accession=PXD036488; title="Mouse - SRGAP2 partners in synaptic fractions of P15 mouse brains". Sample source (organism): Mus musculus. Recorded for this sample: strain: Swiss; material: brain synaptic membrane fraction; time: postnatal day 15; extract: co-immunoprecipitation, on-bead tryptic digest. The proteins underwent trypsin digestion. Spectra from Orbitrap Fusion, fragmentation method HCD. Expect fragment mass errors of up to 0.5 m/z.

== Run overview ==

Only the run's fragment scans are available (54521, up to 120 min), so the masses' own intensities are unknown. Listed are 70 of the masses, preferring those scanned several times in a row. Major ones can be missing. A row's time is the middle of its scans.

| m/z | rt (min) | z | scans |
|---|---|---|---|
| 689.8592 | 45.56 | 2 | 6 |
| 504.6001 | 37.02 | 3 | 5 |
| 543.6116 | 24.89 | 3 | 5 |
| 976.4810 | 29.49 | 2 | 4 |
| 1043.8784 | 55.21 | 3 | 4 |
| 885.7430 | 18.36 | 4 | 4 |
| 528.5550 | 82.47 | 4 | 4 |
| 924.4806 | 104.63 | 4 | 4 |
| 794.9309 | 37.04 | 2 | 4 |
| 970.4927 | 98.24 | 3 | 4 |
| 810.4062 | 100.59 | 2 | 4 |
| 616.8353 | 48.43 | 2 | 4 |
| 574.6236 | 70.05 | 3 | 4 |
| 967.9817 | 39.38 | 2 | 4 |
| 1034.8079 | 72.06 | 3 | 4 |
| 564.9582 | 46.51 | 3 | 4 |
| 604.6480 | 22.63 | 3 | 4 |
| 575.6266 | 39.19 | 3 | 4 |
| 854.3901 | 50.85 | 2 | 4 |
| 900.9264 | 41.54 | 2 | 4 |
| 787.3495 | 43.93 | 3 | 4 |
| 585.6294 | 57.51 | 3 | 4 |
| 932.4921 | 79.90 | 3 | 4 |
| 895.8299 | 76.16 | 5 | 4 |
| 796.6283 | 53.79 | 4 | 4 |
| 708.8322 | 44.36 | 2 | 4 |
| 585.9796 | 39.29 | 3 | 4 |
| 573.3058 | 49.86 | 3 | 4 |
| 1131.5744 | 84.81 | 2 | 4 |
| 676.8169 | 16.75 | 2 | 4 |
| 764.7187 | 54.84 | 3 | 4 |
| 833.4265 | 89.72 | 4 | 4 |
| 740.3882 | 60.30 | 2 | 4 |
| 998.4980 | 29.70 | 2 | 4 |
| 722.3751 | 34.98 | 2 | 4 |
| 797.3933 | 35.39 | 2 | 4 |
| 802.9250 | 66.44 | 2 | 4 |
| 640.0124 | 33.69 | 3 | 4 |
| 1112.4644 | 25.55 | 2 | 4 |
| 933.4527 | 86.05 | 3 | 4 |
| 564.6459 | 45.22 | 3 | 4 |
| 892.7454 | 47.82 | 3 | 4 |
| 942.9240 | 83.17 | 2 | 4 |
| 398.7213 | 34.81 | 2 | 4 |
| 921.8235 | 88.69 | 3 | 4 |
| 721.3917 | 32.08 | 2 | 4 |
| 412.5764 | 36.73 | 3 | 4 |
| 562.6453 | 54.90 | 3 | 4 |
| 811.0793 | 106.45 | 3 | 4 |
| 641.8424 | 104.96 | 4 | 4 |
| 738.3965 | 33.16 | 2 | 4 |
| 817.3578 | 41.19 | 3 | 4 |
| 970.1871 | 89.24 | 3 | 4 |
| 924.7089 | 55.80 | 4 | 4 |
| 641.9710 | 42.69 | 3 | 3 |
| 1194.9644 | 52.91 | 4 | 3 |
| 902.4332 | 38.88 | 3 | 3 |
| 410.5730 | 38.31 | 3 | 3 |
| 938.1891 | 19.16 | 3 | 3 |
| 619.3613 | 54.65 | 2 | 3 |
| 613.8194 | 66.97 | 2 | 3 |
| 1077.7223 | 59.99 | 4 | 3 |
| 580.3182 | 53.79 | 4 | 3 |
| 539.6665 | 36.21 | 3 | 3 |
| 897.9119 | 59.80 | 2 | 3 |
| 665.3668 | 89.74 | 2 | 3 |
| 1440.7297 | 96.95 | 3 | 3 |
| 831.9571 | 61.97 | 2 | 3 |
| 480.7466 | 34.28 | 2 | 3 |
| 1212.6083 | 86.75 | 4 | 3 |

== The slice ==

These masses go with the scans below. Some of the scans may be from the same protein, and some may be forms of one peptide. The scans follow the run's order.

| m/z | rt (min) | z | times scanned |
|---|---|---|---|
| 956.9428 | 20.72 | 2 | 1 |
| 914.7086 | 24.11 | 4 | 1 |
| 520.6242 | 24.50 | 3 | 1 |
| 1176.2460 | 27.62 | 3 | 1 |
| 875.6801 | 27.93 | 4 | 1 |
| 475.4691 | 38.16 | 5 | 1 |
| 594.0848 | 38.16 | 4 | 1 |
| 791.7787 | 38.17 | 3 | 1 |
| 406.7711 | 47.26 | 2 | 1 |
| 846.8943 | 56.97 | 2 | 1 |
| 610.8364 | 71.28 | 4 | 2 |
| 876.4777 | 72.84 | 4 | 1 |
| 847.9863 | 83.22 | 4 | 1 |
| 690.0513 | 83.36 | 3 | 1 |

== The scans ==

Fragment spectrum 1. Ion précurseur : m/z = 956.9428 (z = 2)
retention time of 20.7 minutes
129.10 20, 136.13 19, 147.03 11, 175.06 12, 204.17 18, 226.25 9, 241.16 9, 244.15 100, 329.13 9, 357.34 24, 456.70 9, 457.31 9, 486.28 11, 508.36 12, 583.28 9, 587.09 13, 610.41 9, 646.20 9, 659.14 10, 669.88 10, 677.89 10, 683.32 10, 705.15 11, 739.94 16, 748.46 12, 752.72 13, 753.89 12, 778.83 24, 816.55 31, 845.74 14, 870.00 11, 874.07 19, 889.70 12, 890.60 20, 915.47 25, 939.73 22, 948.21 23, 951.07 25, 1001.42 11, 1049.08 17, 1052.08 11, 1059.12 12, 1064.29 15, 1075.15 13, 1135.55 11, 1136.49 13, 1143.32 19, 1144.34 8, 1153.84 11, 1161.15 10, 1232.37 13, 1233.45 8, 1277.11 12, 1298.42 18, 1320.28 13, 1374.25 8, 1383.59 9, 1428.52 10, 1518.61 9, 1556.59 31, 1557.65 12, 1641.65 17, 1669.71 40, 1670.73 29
Ion assignments: [(147.03, "y1"), (244.15, "y2"), (357.34, "y3"), (486.28, "y4"), (646.20, "b6"), (1135.55, "b11"), (1298.42, "b12"), (1556.59, "b14"), (1669.71, "b15"), (129.10, "y1-H2O"), (226.25, "y2-H2O"), (948.21, "precursor-H2O++"), (136.13, "imm(Y)"), (1557.65, "b14 isotope"), (1670.73, "b15 isotope")]
Plausible peptides:
1) TASETRSEGSEYEEIPK	90%

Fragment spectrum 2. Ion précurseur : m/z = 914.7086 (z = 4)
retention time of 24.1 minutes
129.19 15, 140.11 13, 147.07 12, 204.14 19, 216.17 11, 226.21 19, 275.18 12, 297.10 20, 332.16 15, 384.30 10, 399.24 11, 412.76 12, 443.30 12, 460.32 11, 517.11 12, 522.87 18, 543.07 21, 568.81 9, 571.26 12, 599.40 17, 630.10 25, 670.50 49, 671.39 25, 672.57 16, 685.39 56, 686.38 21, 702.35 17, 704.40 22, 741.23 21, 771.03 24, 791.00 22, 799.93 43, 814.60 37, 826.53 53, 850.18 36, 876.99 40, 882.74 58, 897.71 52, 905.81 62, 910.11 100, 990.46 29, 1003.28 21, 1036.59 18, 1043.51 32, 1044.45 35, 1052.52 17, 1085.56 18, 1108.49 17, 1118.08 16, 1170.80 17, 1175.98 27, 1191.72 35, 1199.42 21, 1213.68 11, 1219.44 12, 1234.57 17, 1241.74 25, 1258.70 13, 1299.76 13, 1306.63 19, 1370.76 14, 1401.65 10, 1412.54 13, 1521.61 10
Ion assignments: nothing assigned
Plausible peptides: no reliable match

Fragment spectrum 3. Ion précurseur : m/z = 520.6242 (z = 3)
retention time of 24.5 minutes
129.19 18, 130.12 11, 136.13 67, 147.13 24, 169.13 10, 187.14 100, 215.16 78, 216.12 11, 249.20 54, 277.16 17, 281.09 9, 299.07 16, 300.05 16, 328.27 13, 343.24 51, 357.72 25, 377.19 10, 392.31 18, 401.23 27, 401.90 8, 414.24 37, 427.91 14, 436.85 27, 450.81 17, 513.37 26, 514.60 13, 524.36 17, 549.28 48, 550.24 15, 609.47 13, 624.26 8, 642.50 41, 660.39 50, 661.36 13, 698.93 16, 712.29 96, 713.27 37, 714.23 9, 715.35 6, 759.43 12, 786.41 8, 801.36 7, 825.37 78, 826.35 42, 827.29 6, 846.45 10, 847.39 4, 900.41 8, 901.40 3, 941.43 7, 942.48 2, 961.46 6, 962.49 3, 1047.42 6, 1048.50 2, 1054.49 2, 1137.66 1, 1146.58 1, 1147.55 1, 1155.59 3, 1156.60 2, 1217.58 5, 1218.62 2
Ion assignments: [(147.13, "y1"), (343.24, "y3"), (414.24, "y4"), (513.37, "y5"), (660.39, "y6"), (759.43, "y7"), (846.45, "y8"), (961.46, "y9"), (1155.59, "y11"), (642.50, "y12++"), (277.16, "b2"), (300.05, "b5++"), (357.72, "b6++"), (801.36, "b7"), (401.23, "b7++"), (900.41, "b8"), (450.81, "b8++"), (1047.42, "b9"), (524.36, "b9++"), (1146.58, "b10"), (1217.58, "b11"), (609.47, "b11++"), (129.19, "y1-H2O"), (392.31, "b7-H2O++"), (249.20, "a2"), (377.19, "a3 or b10-H2O+++"), (136.13, "imm(Y)"), (661.36, "y6 isotope"), (847.39, "y8 isotope"), (901.40, "b8 isotope"), (962.49, "y9 isotope"), (1048.50, "b9 isotope"), (1156.60, "y11 isotope"), (1218.62, "b11 isotope")]
Plausible peptides:
1) YLKGHDSVFVAPVK	99%

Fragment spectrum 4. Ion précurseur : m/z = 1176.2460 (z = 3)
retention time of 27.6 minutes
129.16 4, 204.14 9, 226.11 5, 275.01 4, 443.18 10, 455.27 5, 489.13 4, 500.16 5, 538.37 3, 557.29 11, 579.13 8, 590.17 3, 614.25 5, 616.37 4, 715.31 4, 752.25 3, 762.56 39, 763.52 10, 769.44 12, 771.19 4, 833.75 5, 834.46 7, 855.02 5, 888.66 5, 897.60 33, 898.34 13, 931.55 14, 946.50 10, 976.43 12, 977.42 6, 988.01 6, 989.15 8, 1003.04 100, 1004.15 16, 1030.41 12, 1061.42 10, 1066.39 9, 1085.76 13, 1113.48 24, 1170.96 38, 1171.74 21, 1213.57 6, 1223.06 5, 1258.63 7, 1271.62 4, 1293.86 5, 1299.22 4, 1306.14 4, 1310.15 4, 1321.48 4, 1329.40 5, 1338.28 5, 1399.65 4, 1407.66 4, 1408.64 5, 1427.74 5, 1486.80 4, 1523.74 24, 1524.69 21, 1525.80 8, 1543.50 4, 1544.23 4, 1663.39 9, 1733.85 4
Ion assignments: [(204.14, "y2"), (275.01, "y3"), (443.18, "y5"), (500.16, "y6"), (557.29, "y7"), (1258.63, "y13"), (1523.74, "y16"), (762.56, "y16++"), (1733.85, "y18"), (931.55, "y19++"), (226.11, "b3"), (614.25, "b6"), (1213.57, "b11"), (897.60, "b16++"), (1061.42, "b30+++"), (898.34, "y10-NH3"), (1113.48, "y12-NH3"), (1408.64, "y15-H2O"), (1066.39, "b10-H2O"), (455.27, "a5"), (1524.69, "y16 isotope")]
Plausible peptides:
1) AGPAWMVTRNEGHEEKPLPPAQSQTQEGGPAAGK	90%

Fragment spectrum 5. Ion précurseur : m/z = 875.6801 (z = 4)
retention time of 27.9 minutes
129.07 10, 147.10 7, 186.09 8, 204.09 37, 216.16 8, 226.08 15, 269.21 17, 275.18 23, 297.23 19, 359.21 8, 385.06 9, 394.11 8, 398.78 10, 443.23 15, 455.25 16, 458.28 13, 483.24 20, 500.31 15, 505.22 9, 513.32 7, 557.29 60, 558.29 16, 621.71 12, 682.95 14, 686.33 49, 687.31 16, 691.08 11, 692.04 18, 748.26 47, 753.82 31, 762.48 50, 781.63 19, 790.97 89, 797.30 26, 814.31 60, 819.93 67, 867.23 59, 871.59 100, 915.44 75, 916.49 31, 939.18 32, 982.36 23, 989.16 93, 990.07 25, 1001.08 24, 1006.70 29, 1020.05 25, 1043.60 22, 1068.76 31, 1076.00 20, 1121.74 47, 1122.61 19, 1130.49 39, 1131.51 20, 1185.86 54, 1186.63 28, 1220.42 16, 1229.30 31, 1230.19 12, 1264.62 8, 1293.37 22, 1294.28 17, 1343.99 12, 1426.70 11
Ion assignments: [(147.10, "y1"), (204.09, "y2"), (275.18, "y3"), (443.23, "y5"), (500.31, "y6"), (557.29, "y7"), (686.33, "y8"), (915.44, "y10"), (458.28, "y10++"), (1043.60, "y11"), (1130.49, "y12"), (1426.70, "y15"), (762.48, "y16++"), (867.23, "y18++"), (1006.70, "y29+++"), (1068.76, "y30+++"), (129.07, "b2"), (226.08, "b3"), (297.23, "b4"), (483.24, "b5"), (691.08, "b13++"), (989.16, "b18++"), (692.04, "b19+++"), (1121.74, "b21++"), (748.26, "b21+++"), (1185.86, "b22++"), (790.97, "b22+++"), (1229.30, "b23++"), (1293.37, "b24++"), (939.18, "b26+++"), (1020.05, "b29+++"), (1076.00, "b31+++"), (186.09, "y2-H2O"), (513.32, "y11-H2O++"), (455.25, "a5"), (797.30, "y9-NH3 or b8-NH3"), (814.31, "y9 or b8"), (819.93, "b15++ or b23+++"), (1343.99, "y26++ or b25++"), (558.29, "y7 isotope"), (687.31, "y8 isotope"), (916.49, "y10 isotope"), (1131.51, "y12 isotope")]
Plausible peptides:
1) AGPAWMVTRSEGHEEKPLPPAQSQTQEGGPAAGK	99%

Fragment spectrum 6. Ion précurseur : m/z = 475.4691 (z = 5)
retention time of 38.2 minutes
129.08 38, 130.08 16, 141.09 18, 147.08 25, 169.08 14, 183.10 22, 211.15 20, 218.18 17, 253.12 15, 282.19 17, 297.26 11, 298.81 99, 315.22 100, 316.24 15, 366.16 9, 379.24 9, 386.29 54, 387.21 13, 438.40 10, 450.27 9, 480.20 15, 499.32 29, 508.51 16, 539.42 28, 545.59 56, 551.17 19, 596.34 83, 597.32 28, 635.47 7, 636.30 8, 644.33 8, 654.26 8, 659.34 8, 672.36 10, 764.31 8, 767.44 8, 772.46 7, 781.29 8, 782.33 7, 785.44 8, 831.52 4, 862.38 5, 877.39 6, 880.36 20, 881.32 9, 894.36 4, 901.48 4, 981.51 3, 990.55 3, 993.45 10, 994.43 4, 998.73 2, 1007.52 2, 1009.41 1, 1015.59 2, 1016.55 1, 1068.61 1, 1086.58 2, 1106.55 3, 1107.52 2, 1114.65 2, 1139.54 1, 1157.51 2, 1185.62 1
Ion assignments: [(147.08, "y1"), (218.18, "y2"), (315.22, "y3"), (386.29, "y4"), (499.32, "y5"), (596.34, "y6"), (298.81, "y6++"), (1139.54, "y11"), (480.20, "b4"), (880.36, "b8"), (993.45, "b9"), (1106.55, "b10"), (450.27, "b12+++"), (129.08, "y1-H2O"), (211.15, "b2-NH3"), (862.38, "b8-H2O"), (636.30, "a6"), (297.26, "b5++ or y3-H2O"), (387.21, "y4 isotope"), (597.32, "y6 isotope"), (881.32, "b8 isotope"), (994.43, "b9 isotope"), (1107.52, "b10 isotope")]
Plausible peptides:
1) VQDHIASELLKNKDSVPLAPAK	99%

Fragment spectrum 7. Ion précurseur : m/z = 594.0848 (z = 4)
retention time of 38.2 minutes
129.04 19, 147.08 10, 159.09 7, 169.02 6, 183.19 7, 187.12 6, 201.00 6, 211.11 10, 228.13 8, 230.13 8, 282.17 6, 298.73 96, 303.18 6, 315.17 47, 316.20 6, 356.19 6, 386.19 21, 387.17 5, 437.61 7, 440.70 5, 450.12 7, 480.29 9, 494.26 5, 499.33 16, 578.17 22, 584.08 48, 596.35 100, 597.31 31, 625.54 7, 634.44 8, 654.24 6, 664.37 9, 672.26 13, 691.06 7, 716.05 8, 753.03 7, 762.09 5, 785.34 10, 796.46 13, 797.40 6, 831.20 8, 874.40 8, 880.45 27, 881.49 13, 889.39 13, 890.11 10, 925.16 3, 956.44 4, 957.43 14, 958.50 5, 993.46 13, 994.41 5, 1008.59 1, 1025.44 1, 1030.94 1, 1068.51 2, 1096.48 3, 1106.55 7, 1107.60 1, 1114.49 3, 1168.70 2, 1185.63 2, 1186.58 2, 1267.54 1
Same neutral mass as scan 6, at another charge and at about the same time. Shared peaks include that scan's b9, b10, y1, y3, y4, y5, y6 and y6++.
Ion assignments: [(147.08, "y1"), (315.17, "y3"), (386.19, "y4"), (499.33, "y5"), (596.35, "y6"), (298.73, "y6++"), (634.44, "y12++"), (691.06, "y13++"), (716.05, "y20+++"), (228.13, "b2"), (480.29, "b4"), (664.37, "b6"), (440.70, "b8++"), (993.46, "b9"), (1106.55, "b10"), (796.46, "b14++"), (889.39, "b16++"), (129.04, "y1-H2O"), (211.11, "b2-NH3"), (387.17, "y4 isotope"), (597.31, "y6 isotope"), (994.41, "b9 isotope"), (1107.60, "b10 isotope")]
Plausible peptides:
1) VQDHIASELLKNKDSVPLAPAK	99%

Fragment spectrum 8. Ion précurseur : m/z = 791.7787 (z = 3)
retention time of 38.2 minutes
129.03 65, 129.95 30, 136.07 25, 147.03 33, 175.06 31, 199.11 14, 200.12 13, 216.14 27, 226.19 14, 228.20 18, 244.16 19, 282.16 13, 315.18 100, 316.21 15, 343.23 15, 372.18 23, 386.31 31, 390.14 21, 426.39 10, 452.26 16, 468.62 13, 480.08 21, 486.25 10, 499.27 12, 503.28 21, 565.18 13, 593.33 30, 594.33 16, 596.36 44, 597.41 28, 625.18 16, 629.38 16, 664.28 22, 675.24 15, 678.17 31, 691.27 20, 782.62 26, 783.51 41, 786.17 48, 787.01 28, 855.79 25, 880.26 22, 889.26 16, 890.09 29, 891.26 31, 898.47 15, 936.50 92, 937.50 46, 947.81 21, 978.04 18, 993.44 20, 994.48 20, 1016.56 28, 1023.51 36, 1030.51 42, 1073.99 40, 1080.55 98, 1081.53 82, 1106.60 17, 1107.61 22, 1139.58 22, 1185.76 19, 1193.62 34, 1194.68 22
Same neutral mass as scan 7, in a different charge state and at about the same time. The peaks in common include scan 7's b9, b10, y1, y3, y4, y5, y6 and y13++.
Ion assignments: [(147.03, "y1"), (315.18, "y3"), (386.31, "y4"), (499.27, "y5"), (596.36, "y6"), (1139.58, "y11"), (691.27, "y13++"), (855.79, "y16++"), (891.26, "y17++"), (947.81, "y18++"), (1016.56, "y19++"), (1073.99, "y20++"), (228.20, "b2"), (343.23, "b3"), (480.08, "b4"), (593.33, "b5"), (664.28, "b6"), (993.44, "b9"), (1106.60, "b10"), (1030.51, "b19++"), (129.03, "y1-H2O"), (452.26, "a4"), (594.33, "b5 isotope")]
Plausible peptides:
1) VQDHIASELLKNKDSVPLAPAK	99%

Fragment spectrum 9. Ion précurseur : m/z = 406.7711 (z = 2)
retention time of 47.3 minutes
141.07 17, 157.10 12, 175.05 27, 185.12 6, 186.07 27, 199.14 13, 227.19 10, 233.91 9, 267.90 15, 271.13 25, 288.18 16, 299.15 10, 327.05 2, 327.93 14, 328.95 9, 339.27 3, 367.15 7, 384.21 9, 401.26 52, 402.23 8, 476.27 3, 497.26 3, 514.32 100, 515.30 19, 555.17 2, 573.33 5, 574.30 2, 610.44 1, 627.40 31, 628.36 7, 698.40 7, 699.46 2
Ion assignments: [(175.05, "y1"), (288.18, "y2"), (401.26, "y3"), (514.32, "y4"), (627.40, "y5"), (698.40, "y6"), (186.07, "b3"), (299.15, "b4"), (157.10, "y1-H2O"), (271.13, "y2-NH3 or a4"), (384.21, "y3-NH3 or a5"), (402.23, "y3 isotope"), (515.30, "y4 isotope"), (628.36, "y5 isotope"), (699.46, "y6 isotope")]
Plausible peptides:
1) GGALLLLR	99%

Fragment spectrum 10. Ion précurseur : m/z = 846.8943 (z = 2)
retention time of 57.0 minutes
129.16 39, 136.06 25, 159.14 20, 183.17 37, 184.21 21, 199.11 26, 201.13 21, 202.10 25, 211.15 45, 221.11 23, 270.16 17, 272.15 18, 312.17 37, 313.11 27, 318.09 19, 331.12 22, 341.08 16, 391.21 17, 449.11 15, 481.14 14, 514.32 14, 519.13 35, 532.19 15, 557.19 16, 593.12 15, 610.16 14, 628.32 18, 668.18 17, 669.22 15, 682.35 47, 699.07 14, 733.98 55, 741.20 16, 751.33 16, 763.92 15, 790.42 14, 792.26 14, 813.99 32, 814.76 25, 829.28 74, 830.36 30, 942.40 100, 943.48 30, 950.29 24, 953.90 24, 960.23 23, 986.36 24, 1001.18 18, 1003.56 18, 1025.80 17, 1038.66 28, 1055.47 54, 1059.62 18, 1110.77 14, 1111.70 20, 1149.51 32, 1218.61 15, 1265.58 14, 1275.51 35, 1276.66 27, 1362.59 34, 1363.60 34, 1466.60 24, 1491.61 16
Ion assignments: [(391.21, "y3"), (519.13, "y4"), (682.35, "y5"), (829.28, "y6"), (942.40, "y7"), (1055.47, "y8"), (1218.61, "y9"), (1275.51, "y10"), (1362.59, "y11"), (1491.61, "y12"), (202.10, "b2"), (331.12, "b3"), (751.33, "b7"), (610.16, "a6"), (136.06, "imm(Y)"), (830.36, "y6 isotope"), (943.48, "y7 isotope"), (1276.66, "y10 isotope"), (1363.60, "y11 isotope")]
Plausible peptides:
1) NSESGYILFYQSRE	99%

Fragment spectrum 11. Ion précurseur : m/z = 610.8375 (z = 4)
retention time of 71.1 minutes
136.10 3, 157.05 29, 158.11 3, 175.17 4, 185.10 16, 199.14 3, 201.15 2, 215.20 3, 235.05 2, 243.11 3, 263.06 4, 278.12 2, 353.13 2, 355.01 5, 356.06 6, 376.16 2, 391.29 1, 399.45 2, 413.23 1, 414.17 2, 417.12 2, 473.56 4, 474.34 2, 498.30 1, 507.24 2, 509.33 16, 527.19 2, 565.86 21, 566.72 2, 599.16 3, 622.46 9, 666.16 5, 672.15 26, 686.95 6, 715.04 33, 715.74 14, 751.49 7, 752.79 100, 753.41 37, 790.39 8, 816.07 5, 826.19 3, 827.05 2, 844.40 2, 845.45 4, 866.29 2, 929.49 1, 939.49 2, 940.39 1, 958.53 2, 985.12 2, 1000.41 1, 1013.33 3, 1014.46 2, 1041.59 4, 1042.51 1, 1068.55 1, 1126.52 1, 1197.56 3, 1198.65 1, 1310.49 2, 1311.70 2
Ion assignments: [(175.17, "y1"), (417.12, "y7++"), (509.33, "y9++"), (565.86, "y10++"), (622.46, "y11++"), (686.95, "y12++"), (751.49, "y13++"), (816.07, "y14++"), (672.15, "y17+++"), (715.04, "y18+++"), (752.79, "y19+++"), (790.39, "y20+++"), (185.10, "b2"), (1197.56, "b10"), (599.16, "b10++"), (157.05, "a2 or y1-H2O"), (1198.65, "b10 isotope")]
Plausible peptides:
1) ALLEQRVEEELLALQTGRSER	99%

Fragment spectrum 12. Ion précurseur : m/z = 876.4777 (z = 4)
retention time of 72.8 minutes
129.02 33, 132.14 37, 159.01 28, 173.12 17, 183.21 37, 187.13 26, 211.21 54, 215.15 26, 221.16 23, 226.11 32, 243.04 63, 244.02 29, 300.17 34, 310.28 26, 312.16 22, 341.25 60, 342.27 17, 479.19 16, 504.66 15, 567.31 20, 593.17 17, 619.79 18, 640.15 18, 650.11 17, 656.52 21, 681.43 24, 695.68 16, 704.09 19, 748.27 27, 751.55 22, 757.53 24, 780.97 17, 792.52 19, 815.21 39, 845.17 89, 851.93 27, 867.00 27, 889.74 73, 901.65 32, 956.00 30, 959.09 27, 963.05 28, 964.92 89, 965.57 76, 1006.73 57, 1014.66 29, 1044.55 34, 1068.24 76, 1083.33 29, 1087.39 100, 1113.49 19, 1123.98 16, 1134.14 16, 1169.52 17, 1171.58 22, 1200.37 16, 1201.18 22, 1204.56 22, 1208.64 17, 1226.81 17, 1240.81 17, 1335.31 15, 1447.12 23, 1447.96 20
Ion assignments: [(341.25, "y3"), (567.31, "y5"), (965.57, "y9"), (1208.64, "y11"), (845.17, "y16++"), (901.65, "y17++"), (1006.73, "y19++"), (1171.58, "y22++"), (889.74, "y25+++"), (1447.12, "y27++"), (964.92, "y27+++"), (1068.24, "y30+++"), (243.04, "b2"), (300.17, "b3"), (956.00, "b18++"), (1083.33, "b21++"), (1204.56, "b23++"), (1226.81, "y23-H2O++"), (479.19, "b5-NH3"), (215.15, "a2"), (226.11, "b2-NH3 or y2-H2O")]
Plausible peptides:
1) NQGPVIPEPVKSQDPIIPALAKDQGPMLPEPPK via the M+2 peak	99%

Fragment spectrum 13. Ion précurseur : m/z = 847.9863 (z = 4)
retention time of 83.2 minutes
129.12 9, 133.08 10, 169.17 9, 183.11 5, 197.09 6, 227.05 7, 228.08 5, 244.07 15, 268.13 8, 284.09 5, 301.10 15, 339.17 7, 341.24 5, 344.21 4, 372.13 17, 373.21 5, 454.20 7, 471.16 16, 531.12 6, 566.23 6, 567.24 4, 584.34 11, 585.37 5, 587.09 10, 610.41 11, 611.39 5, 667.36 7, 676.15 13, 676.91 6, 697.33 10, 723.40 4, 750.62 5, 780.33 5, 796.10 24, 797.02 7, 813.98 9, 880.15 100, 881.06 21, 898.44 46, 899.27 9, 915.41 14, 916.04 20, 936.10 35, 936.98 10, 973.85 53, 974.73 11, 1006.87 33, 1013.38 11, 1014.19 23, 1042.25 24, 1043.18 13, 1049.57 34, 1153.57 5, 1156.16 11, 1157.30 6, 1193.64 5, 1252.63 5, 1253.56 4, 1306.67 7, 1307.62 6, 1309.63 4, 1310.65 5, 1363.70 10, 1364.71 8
Ion assignments: [(1153.57, "y10"), (1252.63, "y11"), (796.10, "y14++"), (880.15, "y16++"), (587.09, "y16+++"), (915.41, "y17++"), (1013.38, "y19++"), (676.15, "y19+++"), (1042.25, "y20++"), (1156.16, "y22++"), (813.98, "y23+++"), (898.44, "y26+++"), (936.10, "y27+++"), (973.85, "y28+++"), (1049.57, "y31+++"), (244.07, "b2"), (301.10, "b3"), (372.13, "b4"), (471.16, "b5"), (584.34, "b6"), (697.33, "b7"), (1193.64, "b12"), (1306.67, "b13"), (1363.70, "b14"), (780.33, "b16++"), (129.12, "y1-H2O"), (227.05, "b2-NH3"), (284.09, "b3-NH3"), (454.20, "b5-NH3"), (566.23, "b6-H2O"), (344.21, "a4"), (585.37, "b6 isotope"), (1253.56, "y11 isotope"), (1307.62, "b13 isotope"), (1364.71, "b14 isotope")]
Plausible peptides:
1) DQGAVLLGPVKDLGPVAPAPIKVQDHIASELLK	99%

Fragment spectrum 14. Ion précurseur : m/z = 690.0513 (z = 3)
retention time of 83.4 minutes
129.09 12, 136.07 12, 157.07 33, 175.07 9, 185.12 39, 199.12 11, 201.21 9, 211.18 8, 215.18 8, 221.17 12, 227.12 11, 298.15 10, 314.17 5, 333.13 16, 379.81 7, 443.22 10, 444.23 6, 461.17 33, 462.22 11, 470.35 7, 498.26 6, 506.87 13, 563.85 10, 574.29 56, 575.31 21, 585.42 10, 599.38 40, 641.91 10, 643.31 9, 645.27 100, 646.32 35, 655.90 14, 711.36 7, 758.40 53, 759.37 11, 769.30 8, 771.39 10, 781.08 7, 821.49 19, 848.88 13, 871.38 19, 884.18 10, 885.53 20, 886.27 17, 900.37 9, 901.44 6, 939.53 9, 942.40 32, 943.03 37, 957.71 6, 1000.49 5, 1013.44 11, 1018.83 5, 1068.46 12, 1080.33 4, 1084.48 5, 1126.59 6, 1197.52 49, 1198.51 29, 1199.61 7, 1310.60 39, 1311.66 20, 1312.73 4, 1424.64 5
Compared with scan 11, the neutral mass is about 372.19 Da lighter. The peaks in common include scan 11's b2, b10, b10++ and y1. Moved by the same mass, divided by the ion's charge: scan 11's y10++ to 379.81 (y7++ here).
Ion assignments: [(175.07, "y1"), (333.13, "y3"), (461.17, "y4"), (574.29, "y5"), (645.27, "y6"), (758.40, "y7"), (379.81, "y7++"), (871.38, "y8"), (1000.49, "y9"), (821.49, "y14++"), (886.27, "y15++"), (942.40, "y16++"), (185.12, "b2"), (298.15, "b3"), (711.36, "b6"), (939.53, "b8"), (470.35, "b8++"), (1068.46, "b9"), (1197.52, "b10"), (599.38, "b10++"), (1310.60, "b11"), (655.90, "b11++"), (215.18, "y2-NH3"), (443.22, "y4-H2O"), (157.07, "a2 or y1-H2O"), (462.22, "y4 isotope"), (575.31, "y5 isotope"), (646.32, "y6 isotope"), (759.37, "y7 isotope"), (1198.51, "b10 isotope"), (1311.66, "b11 isotope")]
Plausible peptides:
1) ALLEQRVEEELLALQTGR	99%

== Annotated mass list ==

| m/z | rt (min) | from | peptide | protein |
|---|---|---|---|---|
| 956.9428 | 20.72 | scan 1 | TASETRSEGSEYEEIPK | Prrc2a |
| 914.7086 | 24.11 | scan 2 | not assigned | - |
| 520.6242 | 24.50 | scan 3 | YLKGHDSVFVAPVK | Map6 |
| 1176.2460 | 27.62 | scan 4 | AGPAWMVTRNEGHEEKPLPPAQSQTQEGGPAAGK | Map6 |
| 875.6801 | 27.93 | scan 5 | AGPAWMVTRSEGHEEKPLPPAQSQTQEGGPAAGK | Map6 |
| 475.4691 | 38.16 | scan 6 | VQDHIASELLKNKDSVPLAPAK | Map6 |
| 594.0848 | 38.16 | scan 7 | VQDHIASELLKNKDSVPLAPAK | Map6 |
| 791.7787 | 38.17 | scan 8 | VQDHIASELLKNKDSVPLAPAK | Map6 |
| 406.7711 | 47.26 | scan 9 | GGALLLLR | Taok2 (or a close relative) |
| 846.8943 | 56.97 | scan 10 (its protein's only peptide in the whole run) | NSESGYILFYQSRE | Usp46 (rests on one peptide) |
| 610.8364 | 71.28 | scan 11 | ALLEQRVEEELLALQTGRSER | Taok2 (or a close relative) |
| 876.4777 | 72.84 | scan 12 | NQGPVIPEPVKSQDPIIPALAKDQGPMLPEPPK via the M+2 peak | Map6 |
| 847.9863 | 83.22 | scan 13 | DQGAVLLGPVKDLGPVAPAPIKVQDHIASELLK | Map6 |
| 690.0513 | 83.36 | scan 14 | ALLEQRVEEELLALQTGR | Taok2 (or a close relative) |

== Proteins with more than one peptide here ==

- Scans 3, 4, 5, 6, 7, 8, 12 and 13: 6 peptides of Microtubule-associated protein 6 (Map6, Q7TSJ2). These scans cover residues 239-272, 285-318, 641-684 and 783-829 of its 906 residues.
- Scans 9, 11 and 14: 3 peptides of Isoform 2 of Serine/threonine-protein kinase TAO2 (Taok2, Q6ZQ29-2). These scans cover residues 878-898 and 1000-1007 of its 1055 residues. Each could also come from a close relative.